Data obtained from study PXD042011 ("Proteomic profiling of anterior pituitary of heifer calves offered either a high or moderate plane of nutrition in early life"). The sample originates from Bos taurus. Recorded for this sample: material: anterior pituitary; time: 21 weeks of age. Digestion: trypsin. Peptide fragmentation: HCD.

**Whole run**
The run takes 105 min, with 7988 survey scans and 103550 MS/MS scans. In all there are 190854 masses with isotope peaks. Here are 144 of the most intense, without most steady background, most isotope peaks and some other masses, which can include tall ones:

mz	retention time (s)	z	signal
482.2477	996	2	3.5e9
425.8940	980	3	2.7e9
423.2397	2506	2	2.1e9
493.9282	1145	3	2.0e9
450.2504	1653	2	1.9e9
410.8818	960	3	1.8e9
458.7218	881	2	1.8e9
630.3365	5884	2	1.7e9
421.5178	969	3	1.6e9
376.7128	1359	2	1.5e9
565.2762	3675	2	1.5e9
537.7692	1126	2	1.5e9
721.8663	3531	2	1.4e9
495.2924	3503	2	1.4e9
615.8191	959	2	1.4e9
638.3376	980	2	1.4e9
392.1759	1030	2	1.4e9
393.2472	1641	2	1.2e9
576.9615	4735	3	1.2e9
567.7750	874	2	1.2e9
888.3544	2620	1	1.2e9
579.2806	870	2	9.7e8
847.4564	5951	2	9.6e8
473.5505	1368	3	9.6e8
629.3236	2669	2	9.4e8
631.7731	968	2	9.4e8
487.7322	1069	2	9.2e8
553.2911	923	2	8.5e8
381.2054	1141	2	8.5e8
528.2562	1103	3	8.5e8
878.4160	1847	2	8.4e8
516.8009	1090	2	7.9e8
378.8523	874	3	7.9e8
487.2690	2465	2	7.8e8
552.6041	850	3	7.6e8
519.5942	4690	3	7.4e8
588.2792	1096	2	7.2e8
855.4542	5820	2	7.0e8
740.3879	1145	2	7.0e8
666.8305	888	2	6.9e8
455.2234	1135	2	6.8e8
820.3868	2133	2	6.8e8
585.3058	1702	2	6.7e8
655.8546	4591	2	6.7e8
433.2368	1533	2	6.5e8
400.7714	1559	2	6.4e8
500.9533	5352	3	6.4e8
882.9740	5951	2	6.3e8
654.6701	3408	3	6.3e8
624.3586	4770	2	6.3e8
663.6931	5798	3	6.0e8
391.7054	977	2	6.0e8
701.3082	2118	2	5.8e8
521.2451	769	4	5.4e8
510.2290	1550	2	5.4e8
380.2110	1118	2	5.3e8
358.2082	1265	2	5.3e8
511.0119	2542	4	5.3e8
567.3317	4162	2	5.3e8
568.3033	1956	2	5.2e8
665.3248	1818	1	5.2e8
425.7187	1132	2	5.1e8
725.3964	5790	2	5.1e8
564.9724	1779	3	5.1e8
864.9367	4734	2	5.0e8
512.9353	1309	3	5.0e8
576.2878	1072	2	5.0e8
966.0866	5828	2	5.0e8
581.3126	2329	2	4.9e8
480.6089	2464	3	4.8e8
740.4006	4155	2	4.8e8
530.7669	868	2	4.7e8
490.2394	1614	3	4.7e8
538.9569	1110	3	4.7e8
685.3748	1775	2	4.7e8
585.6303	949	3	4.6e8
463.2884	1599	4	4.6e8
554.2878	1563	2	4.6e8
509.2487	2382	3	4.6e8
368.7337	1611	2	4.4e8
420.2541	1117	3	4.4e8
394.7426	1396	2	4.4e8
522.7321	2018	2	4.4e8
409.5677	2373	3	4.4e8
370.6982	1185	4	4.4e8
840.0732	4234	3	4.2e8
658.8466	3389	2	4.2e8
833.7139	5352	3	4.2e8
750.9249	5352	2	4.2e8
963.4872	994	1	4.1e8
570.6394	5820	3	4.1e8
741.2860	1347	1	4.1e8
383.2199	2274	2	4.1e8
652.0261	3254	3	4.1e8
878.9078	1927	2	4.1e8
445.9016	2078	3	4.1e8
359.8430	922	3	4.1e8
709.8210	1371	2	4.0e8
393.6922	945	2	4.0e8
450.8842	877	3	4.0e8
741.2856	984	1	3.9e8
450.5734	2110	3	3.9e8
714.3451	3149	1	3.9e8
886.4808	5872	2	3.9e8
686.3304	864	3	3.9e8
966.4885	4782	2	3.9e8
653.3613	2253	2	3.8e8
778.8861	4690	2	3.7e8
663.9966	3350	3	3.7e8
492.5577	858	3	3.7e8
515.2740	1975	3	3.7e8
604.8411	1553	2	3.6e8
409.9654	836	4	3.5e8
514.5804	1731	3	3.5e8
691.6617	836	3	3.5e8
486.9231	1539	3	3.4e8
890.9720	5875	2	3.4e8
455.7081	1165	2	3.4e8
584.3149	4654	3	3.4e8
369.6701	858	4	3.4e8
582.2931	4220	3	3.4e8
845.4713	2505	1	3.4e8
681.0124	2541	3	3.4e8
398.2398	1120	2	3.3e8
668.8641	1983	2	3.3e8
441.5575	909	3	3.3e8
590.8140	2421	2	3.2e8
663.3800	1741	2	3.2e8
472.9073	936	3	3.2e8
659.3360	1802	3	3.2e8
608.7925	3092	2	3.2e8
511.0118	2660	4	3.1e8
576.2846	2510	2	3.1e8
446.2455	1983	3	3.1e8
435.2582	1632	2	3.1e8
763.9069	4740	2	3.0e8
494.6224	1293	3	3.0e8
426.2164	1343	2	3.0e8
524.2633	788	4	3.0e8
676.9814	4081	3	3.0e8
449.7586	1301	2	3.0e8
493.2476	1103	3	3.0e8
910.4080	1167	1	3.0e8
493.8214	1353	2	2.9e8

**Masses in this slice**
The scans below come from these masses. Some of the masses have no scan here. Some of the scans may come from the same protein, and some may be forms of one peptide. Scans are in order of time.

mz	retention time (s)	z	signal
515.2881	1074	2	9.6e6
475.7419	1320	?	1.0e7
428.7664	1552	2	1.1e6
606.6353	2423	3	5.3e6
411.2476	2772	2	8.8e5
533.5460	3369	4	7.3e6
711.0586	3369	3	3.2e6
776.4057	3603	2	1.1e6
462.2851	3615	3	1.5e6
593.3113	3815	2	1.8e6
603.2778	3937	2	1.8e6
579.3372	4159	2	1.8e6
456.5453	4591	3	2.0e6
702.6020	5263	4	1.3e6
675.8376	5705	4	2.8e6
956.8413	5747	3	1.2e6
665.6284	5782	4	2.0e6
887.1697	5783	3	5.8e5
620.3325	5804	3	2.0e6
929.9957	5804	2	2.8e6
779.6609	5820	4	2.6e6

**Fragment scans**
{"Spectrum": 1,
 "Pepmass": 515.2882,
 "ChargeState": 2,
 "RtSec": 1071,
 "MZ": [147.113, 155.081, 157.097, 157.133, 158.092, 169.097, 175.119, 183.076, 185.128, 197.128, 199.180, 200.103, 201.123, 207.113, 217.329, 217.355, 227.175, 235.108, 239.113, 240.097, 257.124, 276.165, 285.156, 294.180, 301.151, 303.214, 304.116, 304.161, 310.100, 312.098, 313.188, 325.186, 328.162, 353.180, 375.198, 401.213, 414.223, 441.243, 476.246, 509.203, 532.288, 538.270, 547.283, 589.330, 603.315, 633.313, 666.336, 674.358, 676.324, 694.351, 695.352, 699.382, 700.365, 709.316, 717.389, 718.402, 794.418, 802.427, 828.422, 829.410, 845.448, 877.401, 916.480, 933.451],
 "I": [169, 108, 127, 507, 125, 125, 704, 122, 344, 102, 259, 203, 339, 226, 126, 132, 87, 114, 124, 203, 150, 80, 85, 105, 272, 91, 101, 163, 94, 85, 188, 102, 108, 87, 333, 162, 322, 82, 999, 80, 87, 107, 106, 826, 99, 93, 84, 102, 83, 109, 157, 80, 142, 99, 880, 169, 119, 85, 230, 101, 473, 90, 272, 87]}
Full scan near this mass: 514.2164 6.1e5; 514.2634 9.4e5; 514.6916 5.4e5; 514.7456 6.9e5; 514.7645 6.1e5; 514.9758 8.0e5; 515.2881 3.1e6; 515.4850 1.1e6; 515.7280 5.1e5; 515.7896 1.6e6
Best match: LAQQLTAER
Estimated confidence: near certain
Protein: Family with sequence similarity 114 member A1 (FAM114A1, A0A3Q1NHI6)
Explained peaks: 476.246: y4 | 717.389: y6 | 589.330: y5 | 175.119: y1 | 157.133: a2 | 845.448: y7 | 185.128: b2 | 375.198: y3 | 414.223: y7-H2O++ | 916.480: y8 | 828.422: y7-NH3 | 200.103: internal-AQ | 313.188: b3 | 304.161: y2 | 257.124: internal-QQ | 700.365: y6-NH3 | 158.092: y1-NH3 | 328.162: internal-AQQ | 441.243: b4 | 699.382: y6-H2O

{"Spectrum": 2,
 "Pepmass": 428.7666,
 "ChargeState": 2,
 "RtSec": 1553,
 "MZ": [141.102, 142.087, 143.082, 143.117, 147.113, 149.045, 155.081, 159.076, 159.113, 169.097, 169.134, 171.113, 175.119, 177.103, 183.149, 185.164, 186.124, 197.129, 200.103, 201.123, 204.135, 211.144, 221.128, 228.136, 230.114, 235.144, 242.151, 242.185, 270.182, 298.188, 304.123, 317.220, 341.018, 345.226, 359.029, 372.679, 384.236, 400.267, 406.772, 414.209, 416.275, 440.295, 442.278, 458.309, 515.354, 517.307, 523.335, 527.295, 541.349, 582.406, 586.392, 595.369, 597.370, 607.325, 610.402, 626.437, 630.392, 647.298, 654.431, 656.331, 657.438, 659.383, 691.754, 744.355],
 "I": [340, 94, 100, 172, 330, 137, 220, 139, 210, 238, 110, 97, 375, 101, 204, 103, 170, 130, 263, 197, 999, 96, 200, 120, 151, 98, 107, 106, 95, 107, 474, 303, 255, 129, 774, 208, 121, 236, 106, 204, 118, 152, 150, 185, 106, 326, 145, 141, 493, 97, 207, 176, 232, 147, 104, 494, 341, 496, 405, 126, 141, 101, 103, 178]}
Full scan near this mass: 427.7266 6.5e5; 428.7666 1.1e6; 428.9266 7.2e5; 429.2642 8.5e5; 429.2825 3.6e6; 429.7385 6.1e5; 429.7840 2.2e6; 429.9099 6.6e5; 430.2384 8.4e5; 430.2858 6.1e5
Best match: AGAAAVVLGK
Estimated confidence: near certain
Protein: Kelch domain-containing protein 8B (KLHDC8B, Q5E9V5)
Explained peaks: 204.135: y2 | 147.113: y1 | 317.220: y3 | 200.103: b3 | 586.392: y6 | 186.124: y2-H2O | 657.438: y7 | 515.354: y5

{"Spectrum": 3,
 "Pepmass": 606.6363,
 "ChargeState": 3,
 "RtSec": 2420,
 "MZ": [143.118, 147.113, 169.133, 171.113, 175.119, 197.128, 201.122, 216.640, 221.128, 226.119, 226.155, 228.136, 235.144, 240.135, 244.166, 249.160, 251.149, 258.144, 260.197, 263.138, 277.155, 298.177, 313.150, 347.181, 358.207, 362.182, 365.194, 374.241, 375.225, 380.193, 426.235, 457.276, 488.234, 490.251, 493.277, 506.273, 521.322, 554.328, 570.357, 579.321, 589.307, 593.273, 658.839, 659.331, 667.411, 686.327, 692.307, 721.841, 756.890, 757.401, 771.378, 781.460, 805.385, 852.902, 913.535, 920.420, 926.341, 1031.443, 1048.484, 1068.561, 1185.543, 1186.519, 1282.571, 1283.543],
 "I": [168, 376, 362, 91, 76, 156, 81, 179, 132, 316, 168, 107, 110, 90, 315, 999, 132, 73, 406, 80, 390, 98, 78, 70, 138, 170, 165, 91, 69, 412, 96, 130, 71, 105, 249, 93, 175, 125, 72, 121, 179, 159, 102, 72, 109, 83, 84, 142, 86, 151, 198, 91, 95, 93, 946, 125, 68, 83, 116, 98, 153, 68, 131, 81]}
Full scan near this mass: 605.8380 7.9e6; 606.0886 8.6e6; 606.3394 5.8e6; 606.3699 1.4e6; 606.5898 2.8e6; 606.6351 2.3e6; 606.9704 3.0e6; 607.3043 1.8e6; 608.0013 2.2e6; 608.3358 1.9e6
Best match: IYVASVHQDLSDDDIK
Estimated confidence: near certain
Protein: Poly(U)-binding-splicing factor PUF60 (PUF60, Q2HJG2)
Explained peaks: 249.160: a2 | 260.197: y2 | 277.155: b2 | 147.113: y1 | 771.378: y14++ | 365.194: internal-VHQ | 593.273: y10++ | 1185.543: y10 | 721.841: y13++ | 920.420: y8 | 1048.484: y9 | 490.251: y4 | 805.385: y7 | 852.902: y15++ | 240.135: internal-VAS-H2O | 692.307: y6 | 1031.443: y9-NH3 | 686.327: y12++ | 258.144: internal-VAS | 375.225: y3
Apparently also in the isolation window: KPGSALLNKPVTFGSSEHLVNPK, 4+, precursor 605.84. Ions: 226.155: b2 | 244.166: y2 | 358.207: y3 | 457.276: y4 | 554.328: b6 | 570.357: y5 | 667.411: b7 | 781.460: b8

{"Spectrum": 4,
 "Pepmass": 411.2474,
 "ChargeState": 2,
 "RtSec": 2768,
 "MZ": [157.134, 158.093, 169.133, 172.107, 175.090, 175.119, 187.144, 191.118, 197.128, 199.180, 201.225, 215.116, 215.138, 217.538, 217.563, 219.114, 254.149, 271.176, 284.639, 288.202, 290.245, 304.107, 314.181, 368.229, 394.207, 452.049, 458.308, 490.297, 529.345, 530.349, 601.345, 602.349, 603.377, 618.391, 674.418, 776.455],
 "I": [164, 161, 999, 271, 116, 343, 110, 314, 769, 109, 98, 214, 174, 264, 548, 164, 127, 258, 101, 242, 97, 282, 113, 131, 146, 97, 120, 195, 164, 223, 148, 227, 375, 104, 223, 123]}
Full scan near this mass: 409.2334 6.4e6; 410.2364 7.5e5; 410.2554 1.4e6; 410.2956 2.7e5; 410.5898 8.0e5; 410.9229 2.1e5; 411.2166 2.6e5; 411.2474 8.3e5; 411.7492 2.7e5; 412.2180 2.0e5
Best match: FALTTLR
Estimated confidence: near certain
Protein: Cytochrome P450 family 2 subfamily J member 30 (CYP2J30, A0A3Q1LZ28)
Explained peaks: 603.377: y5 | 175.119: y1 | 191.118: a2 | 271.176: y2-NH3 | 288.202: y2 | 674.418: y6 | 490.297: y4 | 219.114: b2 | 158.093: y1-NH3 | 314.181: b3-H2O

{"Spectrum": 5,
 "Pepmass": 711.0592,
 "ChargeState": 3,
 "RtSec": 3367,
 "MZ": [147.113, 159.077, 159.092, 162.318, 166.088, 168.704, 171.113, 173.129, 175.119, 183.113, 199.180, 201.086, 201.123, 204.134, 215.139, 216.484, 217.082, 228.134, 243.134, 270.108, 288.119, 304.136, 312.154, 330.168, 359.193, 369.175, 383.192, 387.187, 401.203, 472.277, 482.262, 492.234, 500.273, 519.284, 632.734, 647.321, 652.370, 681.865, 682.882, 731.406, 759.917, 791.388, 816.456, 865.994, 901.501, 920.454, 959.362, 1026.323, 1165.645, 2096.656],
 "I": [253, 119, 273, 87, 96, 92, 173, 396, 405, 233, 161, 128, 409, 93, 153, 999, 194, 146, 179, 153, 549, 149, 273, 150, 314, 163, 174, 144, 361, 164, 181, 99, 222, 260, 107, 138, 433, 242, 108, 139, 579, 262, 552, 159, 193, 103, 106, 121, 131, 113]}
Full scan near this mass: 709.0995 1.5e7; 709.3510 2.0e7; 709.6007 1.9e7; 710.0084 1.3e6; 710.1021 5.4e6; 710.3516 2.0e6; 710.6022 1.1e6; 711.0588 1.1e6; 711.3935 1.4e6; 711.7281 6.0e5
Best match: LSEAVLGVPLDGGDRHGAVLR
Estimated confidence: very likely
Protein: ATP-dependent (S)-NAD(P)H-hydrate dehydratase (NAXD, E1BNQ4)
Explained peaks: 759.917: y15++ | 816.456: y16++ | 288.119: internal-SEA | 652.370: b7-H2O | 201.123: b2 | 175.119: y1 | 173.129: a2 | 401.203: b4 | 312.154: b3-H2O | 519.284: y10++ | 681.865: y13++ | 183.113: b2-H2O | 500.273: b5 | 217.082: internal-SE | 901.501: y18++ | 482.262: b5-H2O | 383.192: b4-H2O | 171.113: internal-AV | 472.277: a5 | 865.994: y17++ | 270.108: internal-SEA-H2O | 330.168: b3 | 228.134: internal-GAV | 387.187: internal-SEAV | 731.406: y14++ | 201.086: internal-EA

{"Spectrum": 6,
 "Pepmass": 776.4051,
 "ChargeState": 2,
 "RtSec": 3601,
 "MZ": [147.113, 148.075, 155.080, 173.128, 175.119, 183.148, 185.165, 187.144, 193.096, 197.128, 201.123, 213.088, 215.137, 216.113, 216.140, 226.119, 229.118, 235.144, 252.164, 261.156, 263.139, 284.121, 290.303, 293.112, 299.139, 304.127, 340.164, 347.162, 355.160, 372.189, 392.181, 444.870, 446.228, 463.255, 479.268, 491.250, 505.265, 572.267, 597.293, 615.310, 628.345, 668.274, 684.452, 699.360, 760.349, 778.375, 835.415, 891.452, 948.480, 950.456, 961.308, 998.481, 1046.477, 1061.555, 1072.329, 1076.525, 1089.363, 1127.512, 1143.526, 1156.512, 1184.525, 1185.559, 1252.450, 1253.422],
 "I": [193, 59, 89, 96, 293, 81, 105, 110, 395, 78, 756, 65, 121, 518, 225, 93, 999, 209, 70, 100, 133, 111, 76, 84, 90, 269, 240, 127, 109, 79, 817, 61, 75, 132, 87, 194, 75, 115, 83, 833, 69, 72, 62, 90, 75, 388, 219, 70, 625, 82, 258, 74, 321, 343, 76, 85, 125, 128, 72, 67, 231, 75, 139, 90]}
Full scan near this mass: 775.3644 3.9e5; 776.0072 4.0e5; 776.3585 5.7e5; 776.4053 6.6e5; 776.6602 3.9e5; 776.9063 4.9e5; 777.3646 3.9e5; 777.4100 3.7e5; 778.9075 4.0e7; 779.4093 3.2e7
Best match: VEYVIGLYPQENK
Estimated confidence: near certain
Protein: Coagulation factor XIII A chain (F13A1, F1MW44)
Explained peaks: 229.118: b2 | 615.310: y5 | 392.181: b3 | 201.123: a2 | 948.480: y8 | 778.375: y6 | 1061.555: y9 | 235.144: internal-YV-CO | 491.250: b4 | 147.113: y1 | 263.139: internal-YV | 463.255: a4 | 355.160: internal-PQE | 261.156: y2 | 226.119: internal-PQ | 293.112: internal-EY | 597.293: y5-H2O | 372.189: y3-H2O | 446.228: y7++ | 505.265: internal-EYVI | 891.452: y7

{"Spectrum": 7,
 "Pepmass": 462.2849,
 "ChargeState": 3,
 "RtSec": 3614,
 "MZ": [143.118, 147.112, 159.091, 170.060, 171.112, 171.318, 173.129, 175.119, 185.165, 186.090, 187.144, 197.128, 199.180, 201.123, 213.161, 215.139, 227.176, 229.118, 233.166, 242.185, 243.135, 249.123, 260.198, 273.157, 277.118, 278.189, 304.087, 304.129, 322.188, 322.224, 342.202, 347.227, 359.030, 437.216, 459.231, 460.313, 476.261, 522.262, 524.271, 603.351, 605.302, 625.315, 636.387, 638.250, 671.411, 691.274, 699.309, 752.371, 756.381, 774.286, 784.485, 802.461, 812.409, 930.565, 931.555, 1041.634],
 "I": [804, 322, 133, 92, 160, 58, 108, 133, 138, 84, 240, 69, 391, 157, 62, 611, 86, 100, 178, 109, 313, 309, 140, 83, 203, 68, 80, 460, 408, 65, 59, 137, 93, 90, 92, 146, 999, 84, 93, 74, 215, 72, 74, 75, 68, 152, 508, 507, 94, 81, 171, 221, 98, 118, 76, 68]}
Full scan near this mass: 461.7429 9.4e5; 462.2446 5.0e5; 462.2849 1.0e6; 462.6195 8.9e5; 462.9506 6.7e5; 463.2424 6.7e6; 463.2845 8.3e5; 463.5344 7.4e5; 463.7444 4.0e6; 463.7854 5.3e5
Best match: LEVLKNDLISIK
Estimated confidence: near certain
Protein: Family with sequence similarity 114 member A1 (FAM114A1, A0A3Q1NHI6)
Explained peaks: 215.139: a2 | 147.112: y1 | 243.135: b2 | 802.461: y7 | 460.313: y4 | 260.198: y2 | 347.227: y3 | 930.565: y8 | 242.185: y2-H2O | 636.387: y11++ | 342.202: b3

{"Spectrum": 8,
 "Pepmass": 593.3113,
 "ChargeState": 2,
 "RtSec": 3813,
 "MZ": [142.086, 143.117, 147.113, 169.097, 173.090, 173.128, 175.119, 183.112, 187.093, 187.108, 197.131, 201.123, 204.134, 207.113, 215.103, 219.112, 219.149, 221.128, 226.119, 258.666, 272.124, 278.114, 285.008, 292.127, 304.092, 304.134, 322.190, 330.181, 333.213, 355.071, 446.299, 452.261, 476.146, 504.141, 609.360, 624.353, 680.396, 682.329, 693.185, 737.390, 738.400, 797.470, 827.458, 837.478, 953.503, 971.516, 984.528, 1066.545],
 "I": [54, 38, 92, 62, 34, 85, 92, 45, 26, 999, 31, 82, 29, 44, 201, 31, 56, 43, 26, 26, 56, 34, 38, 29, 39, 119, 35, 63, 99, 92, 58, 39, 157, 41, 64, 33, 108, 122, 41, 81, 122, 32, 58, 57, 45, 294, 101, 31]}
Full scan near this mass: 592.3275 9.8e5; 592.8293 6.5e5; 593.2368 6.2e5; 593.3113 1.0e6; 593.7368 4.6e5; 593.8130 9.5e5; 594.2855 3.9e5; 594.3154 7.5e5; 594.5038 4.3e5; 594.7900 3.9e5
Best match: DVGSFAYLSVK
Estimated confidence: near certain
Protein: Damage-control phosphatase ARMT1 (ARMT1, A3KMX8)
Explained peaks: 187.108: a2 | 971.516: y9 | 215.103: b2 | 680.396: y6 | 333.213: y3 | 147.113: y1 | 173.128: internal-LS-CO | 201.123: internal-LS | 609.360: y5 | 827.458: y7 | 446.299: y4 | 272.124: b3 | 953.503: y9-H2O | 183.112: internal-LS-H2O | 219.112: internal-FA | 292.127: internal-GSF

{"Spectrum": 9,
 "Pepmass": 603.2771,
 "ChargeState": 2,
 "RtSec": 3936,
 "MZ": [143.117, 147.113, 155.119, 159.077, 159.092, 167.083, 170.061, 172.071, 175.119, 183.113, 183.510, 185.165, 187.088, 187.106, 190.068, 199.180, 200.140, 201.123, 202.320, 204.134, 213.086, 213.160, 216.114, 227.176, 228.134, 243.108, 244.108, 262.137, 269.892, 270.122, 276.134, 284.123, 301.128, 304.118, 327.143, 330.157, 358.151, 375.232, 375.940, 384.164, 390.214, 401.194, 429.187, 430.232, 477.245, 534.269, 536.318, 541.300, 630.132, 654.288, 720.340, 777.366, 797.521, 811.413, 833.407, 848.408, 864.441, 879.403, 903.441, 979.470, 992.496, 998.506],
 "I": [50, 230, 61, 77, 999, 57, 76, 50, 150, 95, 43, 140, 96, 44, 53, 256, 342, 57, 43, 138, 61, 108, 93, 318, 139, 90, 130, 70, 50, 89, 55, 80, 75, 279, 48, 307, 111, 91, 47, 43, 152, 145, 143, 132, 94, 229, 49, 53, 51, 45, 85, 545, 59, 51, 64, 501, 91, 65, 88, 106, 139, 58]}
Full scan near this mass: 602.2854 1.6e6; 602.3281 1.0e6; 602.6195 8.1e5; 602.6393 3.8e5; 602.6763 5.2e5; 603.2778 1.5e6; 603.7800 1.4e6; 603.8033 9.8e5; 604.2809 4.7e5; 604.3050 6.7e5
Best match: GGGWAGWGSWGK
Estimated confidence: near certain
Protein: Family with sequence similarity 114 member A1 (FAM114A1, A0A3Q1NHI6)
Explained peaks: 159.092: immonium W | 777.366: y7 | 848.408: y8 | 330.157: a4 | 147.113: y1 | 534.269: y5 | 390.214: y3 | 401.194: a5 | 429.187: b5 | 204.134: y2 | 244.108: internal-GW | 358.151: b4 | 477.245: y4 | 216.114: internal-GW-CO | 720.340: y6 | 301.128: internal-GGW | 172.071: b3 | 187.106: y2-NH3

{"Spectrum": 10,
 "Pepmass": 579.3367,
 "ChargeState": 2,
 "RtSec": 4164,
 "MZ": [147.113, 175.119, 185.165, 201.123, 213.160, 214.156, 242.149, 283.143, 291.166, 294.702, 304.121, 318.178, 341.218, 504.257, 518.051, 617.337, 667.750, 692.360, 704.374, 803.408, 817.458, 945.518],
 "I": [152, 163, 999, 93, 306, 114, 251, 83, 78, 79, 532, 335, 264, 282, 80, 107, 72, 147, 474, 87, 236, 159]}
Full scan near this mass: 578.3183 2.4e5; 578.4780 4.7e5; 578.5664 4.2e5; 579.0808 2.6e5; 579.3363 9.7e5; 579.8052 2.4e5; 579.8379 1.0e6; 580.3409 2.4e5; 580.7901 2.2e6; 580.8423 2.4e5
Best match: VLQISLWGNK
Estimated confidence: near certain
Protein: Damage-control phosphatase ARMT1 (ARMT1, A3KMX8)
Explained peaks: 185.165: a2 | 704.374: y6 | 318.178: y3 | 213.160: b2 | 504.257: y4 | 341.218: b3 | 242.149: internal-LQ | 817.458: y7 | 945.518: y8 | 147.113: y1 | 214.156: internal-LQ-CO | 617.337: y5 | 201.123: internal-IS

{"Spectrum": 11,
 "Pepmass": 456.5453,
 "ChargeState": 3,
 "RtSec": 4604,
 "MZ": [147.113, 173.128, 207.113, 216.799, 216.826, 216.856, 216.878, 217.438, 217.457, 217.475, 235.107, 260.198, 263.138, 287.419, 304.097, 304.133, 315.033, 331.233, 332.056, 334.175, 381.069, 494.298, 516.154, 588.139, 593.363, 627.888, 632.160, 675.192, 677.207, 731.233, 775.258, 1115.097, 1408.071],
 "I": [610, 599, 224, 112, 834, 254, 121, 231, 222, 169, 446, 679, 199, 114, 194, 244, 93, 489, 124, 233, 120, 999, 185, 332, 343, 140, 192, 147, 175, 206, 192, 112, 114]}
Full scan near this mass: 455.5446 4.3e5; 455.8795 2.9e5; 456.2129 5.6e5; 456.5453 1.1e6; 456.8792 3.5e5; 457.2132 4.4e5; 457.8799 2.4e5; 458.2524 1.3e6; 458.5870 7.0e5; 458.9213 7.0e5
Best match: not identified

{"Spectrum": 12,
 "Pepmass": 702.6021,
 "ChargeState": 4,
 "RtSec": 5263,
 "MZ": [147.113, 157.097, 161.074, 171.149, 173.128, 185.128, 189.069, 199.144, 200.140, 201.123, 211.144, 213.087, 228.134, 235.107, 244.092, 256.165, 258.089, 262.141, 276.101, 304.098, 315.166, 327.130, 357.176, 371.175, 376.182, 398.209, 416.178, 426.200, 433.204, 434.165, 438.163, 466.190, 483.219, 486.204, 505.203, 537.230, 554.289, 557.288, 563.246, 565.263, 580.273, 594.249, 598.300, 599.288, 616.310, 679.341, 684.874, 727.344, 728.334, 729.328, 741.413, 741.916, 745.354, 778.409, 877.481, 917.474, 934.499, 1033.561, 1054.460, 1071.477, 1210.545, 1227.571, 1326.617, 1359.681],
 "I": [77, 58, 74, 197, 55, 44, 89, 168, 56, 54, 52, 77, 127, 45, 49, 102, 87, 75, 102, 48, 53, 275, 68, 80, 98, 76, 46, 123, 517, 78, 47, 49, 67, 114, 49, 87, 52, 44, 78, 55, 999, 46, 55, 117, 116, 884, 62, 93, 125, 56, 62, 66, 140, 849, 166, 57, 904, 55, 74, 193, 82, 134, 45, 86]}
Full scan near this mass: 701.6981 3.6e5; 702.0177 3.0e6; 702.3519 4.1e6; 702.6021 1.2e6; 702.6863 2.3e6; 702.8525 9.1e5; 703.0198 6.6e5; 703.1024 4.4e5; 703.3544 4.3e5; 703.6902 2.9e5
Best match: DQNFFESQESIIALC(cam)THLQELRK as its M+1 isotope
Estimated confidence: toss-up
Protein: Damage-control phosphatase ARMT1 (ARMT1, A3KMX8), if the peptide is right
Explained peaks: 147.113: y1 | 741.916: y12++ isotope | 684.874: y11++ | 741.413: y12++ | 200.140: y3-NH3++ | 505.203: b4 | 244.092: b2

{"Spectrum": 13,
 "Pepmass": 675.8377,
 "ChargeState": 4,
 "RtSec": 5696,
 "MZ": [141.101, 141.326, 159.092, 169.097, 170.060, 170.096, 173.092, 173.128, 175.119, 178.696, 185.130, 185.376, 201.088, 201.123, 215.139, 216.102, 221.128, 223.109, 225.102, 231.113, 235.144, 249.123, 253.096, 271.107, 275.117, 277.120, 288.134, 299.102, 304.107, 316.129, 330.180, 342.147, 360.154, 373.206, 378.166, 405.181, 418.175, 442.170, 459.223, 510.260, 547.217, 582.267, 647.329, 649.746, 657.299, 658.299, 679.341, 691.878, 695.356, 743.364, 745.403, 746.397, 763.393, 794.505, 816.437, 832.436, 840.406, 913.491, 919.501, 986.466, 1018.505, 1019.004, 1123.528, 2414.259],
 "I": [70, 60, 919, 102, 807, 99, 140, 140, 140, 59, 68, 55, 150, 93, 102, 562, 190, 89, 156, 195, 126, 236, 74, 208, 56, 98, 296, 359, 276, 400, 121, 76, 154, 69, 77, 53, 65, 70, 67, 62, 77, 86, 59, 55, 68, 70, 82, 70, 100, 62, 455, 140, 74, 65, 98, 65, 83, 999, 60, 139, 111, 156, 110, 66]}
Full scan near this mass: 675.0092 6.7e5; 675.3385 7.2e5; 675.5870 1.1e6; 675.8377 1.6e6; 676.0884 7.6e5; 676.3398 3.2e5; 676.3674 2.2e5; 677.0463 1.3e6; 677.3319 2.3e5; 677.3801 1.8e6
Best match: WEFTVPFHEALSGFHPAPLC(cam)SIR as its M+2 isotope
Estimated confidence: very likely
Protein: Damage-control phosphatase ARMT1 (ARMT1, A3KMX8)
Explained peaks: 913.491: y8 | 159.092: immonium W | 745.403: y6 | 316.129: b2 | 288.134: a2 | 1019.004: y18++ isotope | 360.154: internal-EFT-H2O | 175.119: y1 | 1018.505: y18++ | 695.356: internal-PFHEAL | 816.437: y7 | 582.267: internal-PFHEA | 679.341: b11++ | 378.166: internal-EFT | 763.393: y14++ | 373.206: y6++

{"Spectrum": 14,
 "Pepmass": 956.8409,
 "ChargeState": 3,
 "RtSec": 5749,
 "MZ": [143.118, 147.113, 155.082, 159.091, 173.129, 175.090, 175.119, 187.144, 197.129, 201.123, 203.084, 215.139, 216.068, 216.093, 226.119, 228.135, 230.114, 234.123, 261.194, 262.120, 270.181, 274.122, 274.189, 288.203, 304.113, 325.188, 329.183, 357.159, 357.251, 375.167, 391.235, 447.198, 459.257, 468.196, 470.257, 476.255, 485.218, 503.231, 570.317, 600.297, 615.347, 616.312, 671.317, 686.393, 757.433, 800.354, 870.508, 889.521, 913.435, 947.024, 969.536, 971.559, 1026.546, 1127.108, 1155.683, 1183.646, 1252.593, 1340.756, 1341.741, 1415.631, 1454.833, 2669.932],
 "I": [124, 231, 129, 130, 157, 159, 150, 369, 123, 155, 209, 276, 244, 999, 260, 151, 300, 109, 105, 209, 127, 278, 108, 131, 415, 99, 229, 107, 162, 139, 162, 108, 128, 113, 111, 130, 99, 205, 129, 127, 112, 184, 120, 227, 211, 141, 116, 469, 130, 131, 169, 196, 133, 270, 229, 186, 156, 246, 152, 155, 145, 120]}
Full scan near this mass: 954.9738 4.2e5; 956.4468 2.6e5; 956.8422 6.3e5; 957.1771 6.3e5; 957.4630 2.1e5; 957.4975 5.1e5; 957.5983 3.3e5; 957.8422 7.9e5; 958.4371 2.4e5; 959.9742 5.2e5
Best match: MAATQIDSLC(cam)PQVINAALTLAARPQSK
Estimated confidence: near certain
Protein: Catenin alpha-2 (CTNNA2, G3N2U8)
Explained peaks: 889.521: y17++ | 274.122: b3 | 1127.108: y21++ | 1340.756: y13 | 147.113: y1 | 1155.683: y11 | 686.393: y6 | 757.433: y7 | 203.084: b2 | 503.231: b5 | 971.559: y9 | 1183.646: y22++ | 616.312: b6 | 969.536: y18++ | 175.090: a2 | 800.354: b8-H2O | 375.167: b4 | 913.435: b9-H2O | 459.257: y4 | 870.508: y8 | 615.347: y5 | 357.159: b4-H2O | 325.188: internal-PQV | 485.218: b5-H2O

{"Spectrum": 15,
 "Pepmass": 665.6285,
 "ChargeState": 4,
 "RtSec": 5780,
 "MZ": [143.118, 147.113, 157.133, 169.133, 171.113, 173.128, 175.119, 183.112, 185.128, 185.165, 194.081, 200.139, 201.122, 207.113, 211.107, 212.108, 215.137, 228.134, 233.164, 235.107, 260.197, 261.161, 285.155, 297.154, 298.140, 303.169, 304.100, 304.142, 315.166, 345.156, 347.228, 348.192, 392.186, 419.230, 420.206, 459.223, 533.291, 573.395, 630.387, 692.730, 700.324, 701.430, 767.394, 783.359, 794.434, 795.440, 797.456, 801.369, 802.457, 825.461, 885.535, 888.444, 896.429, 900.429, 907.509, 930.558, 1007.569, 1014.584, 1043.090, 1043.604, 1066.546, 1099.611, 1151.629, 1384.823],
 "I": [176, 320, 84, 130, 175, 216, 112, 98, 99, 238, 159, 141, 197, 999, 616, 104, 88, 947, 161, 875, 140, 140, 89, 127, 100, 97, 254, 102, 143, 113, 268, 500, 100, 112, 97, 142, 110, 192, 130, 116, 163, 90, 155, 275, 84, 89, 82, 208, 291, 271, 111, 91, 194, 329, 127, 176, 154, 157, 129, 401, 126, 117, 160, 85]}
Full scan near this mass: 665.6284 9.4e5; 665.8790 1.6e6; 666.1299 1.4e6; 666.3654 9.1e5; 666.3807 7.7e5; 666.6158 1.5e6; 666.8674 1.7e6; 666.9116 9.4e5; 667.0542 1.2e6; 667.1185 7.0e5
Relative to scan 7, the neutral mass is about 1274.65 Da heavier. Recurring here: scan 7's y1, y2, y3, y7 and y8.
Best match: VQSFLASLDGEKLEVLKNDLISIK
Estimated confidence: near certain
Protein: Family with sequence similarity 114 member A1 (FAM114A1, A0A3Q1NHI6)
Explained peaks: 228.134: b2 | 211.107: b2-NH3 | 348.192: internal-SFL | 147.113: y1 | 802.457: y7 | 347.228: y3 | 573.395: y5 | 930.558: y8 | 1007.569: y18++ | 315.166: b3 | 200.139: a2 | 260.197: y2 | 1043.090: y19++ | 297.154: b3-H2O | 907.509: y16++ | 419.230: internal-SFLA | 298.140: b3-NH3 | 1384.823: y12
Apparently also in the isolation window: NKDDQVTVIGAGVTLHEALAAADLLK, 4+, precursor 666.37. Ions: 700.324: b6 | 801.369: b7 | 885.535: y9 | 1014.584: y10

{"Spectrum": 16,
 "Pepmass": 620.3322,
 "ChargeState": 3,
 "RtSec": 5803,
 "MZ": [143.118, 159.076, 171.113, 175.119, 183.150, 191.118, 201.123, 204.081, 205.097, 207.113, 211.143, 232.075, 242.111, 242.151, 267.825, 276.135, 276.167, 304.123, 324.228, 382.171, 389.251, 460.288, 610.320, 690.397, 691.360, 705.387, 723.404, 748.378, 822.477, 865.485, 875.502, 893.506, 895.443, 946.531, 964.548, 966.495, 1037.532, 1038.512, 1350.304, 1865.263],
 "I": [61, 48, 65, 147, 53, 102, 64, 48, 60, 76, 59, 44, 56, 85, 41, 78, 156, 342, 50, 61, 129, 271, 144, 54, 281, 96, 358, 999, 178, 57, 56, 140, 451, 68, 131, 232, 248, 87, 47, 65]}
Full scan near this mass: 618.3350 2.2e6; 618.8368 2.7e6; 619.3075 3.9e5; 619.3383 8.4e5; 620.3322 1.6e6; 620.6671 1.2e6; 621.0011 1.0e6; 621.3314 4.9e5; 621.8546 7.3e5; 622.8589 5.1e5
Best match: TGGPSPLLVAAFGAC(cam)ALTR
Estimated confidence: near certain
Protein: ATP-dependent (S)-NAD(P)H-hydrate dehydratase (NAXD, E1BNQ4)
Explained peaks: 748.378: y7 | 895.443: y8 | 723.404: b8 | 691.360: y6 | 460.288: y4 | 822.477: b9 | 276.167: y2 | 175.119: y1 | 610.320: b7 | 893.506: b10 | 964.548: b11 | 389.251: y3 | 705.387: b8-H2O | 242.151: internal-VAA | 276.135: internal-AFG | 946.531: b11-H2O | 171.113: internal-VA | 382.171: b5-H2O | 143.118: internal-VA-CO | 205.097: internal-FG | 211.143: internal-PL | 875.502: b10-H2O | 183.150: internal-PL-CO | 324.228: internal-PLL | 204.081: internal-AC(cam)-CO | 159.076: b2 | 232.075: internal-AC(cam)

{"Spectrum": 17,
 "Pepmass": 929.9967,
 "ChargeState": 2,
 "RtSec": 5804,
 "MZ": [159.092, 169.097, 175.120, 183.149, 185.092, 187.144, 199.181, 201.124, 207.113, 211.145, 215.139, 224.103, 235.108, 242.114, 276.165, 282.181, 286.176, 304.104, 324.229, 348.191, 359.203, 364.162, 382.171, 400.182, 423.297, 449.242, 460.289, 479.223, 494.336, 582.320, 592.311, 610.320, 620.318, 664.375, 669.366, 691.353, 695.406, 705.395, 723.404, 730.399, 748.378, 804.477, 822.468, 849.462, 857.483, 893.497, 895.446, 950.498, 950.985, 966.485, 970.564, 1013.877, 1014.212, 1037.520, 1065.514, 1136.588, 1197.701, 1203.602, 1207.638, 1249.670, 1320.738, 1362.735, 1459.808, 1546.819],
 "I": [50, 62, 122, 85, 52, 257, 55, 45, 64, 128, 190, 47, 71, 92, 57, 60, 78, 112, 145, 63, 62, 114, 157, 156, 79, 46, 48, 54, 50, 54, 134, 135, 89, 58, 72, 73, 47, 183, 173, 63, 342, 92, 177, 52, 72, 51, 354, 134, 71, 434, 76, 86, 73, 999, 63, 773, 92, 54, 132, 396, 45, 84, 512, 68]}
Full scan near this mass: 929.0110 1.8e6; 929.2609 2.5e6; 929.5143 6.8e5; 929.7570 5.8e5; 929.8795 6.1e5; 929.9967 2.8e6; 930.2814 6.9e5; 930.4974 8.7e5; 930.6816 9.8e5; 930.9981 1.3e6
The same neutral mass as scan 16, at another charge and at about the same time. Recurring here: scan 16's b9, b10, y1, y2, y4, y6, y7 and y8.
Best match: TGGPSPLLVAAFGAC(cam)ALTR
Estimated confidence: near certain
Protein: ATP-dependent (S)-NAD(P)H-hydrate dehydratase (NAXD, E1BNQ4)
Explained peaks: 1037.520: y10 | 1136.588: y11 | 1459.808: y14 | 966.485: y9 | 1249.670: y12 | 895.446: y8 | 748.378: y7 | 187.144: internal-LT-CO | 215.139: internal-LT | 705.395: b8-H2O | 822.468: b9 | 723.404: b8 | 382.171: b5-H2O | 400.182: b5 | 324.229: internal-PLL | 610.320: b7 | 592.311: b7-H2O | 211.145: internal-PL | 175.120: y1 | 242.114: internal-GPS | 620.318: y5 | 183.149: internal-PL-CO | 423.297: internal-PLLV | 286.176: internal-ALT | 691.353: y6 | 730.399: y14++ | 276.165: y2 | 582.320: a7 | 479.223: b6-H2O | 185.092: internal-PS | 893.497: b10 | 494.336: internal-PLLVA | 460.289: y4 | 224.103: internal-GPS-H2O | 695.406: a8

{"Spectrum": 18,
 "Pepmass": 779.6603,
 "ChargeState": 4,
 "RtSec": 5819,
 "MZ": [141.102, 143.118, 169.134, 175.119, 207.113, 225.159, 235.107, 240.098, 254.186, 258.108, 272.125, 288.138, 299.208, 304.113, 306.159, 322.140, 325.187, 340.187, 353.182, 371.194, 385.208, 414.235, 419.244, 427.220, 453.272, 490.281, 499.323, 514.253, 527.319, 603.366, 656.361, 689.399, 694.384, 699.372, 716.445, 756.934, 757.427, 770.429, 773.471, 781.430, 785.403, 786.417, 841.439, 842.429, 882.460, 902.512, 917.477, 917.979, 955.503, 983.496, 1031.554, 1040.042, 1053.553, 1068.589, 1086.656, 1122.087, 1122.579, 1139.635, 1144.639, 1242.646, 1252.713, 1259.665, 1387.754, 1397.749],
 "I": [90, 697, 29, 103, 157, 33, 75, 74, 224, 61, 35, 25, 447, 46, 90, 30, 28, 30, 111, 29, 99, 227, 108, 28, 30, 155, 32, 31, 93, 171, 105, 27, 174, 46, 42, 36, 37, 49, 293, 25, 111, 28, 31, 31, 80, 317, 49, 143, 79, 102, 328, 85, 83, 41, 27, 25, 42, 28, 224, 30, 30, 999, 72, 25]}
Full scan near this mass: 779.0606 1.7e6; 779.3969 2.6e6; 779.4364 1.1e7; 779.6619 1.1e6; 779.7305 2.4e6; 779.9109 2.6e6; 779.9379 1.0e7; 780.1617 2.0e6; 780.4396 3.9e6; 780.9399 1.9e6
Best match: AYSPELIVHPVLDSPEAVRDVEQWLPR
Estimated confidence: very likely
Protein: ATP-dependent (S)-NAD(P)H-hydrate dehydratase (NAXD, E1BNQ4)
Explained peaks: 207.113: a2 | 175.119: y1 | 1053.553: y18++ | 235.107: b2 | 1122.579: y19++ isotope | 841.439: y14++ | 322.140: b3 | 1397.749: y24++ | 1122.087: y19++

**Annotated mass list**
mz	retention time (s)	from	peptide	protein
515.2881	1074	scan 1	LAQQLTAER	FAM114A1
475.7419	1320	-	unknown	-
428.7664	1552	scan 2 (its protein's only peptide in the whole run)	AGAAAVVLGK	KLHDC8B (rests on one peptide)
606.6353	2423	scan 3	IYVASVHQDLSDDDIK	PUF60
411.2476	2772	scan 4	FALTTLR	CYP2J30
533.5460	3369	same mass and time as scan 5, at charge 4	LSEAVLGVPLDGGDRHGAVLR	NAXD
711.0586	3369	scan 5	LSEAVLGVPLDGGDRHGAVLR	NAXD
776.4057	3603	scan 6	VEYVIGLYPQENK	F13A1
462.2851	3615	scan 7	LEVLKNDLISIK	FAM114A1
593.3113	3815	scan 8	DVGSFAYLSVK	ARMT1
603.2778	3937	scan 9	GGGWAGWGSWGK	FAM114A1
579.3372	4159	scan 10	VLQISLWGNK	ARMT1
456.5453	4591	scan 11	unknown	-
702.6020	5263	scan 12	DQNFFESQESIIALC(cam)THLQELRK as its M+1 isotope (uncertain)	ARMT1, if the peptide is right
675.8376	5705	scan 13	WEFTVPFHEALSGFHPAPLC(cam)SIR as its M+2 isotope	ARMT1
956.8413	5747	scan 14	MAATQIDSLC(cam)PQVINAALTLAARPQSK	CTNNA2
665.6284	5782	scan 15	VQSFLASLDGEKLEVLKNDLISIK	FAM114A1
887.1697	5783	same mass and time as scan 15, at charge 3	VQSFLASLDGEKLEVLKNDLISIK	FAM114A1
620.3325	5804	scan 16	TGGPSPLLVAAFGAC(cam)ALTR	NAXD
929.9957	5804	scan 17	TGGPSPLLVAAFGAC(cam)ALTR	NAXD
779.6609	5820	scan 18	AYSPELIVHPVLDSPEAVRDVEQWLPR	NAXD

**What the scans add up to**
- Scans 1, 7, 9 and 15: 4 peptides of Family with sequence similarity 114 member A1 (FAM114A1, A0A3Q1NHI6). These scans cover residues 182-193, 335-343 and 374-397 of its 621 residues.
- Scans 5, 16, 17 and 18: 3 peptides of ATP-dependent (S)-NAD(P)H-hydrate dehydratase (NAXD, E1BNQ4). These scans cover residues 100-126, 195-215 and 278-296 of its 329 residues.
- Scans 8, 10 and 13: 3 peptides of Damage-control phosphatase ARMT1 (ARMT1, A3KMX8). These scans cover residues 12-22, 184-193 and 379-401 of its 441 residues. Scan 12 may belong here too.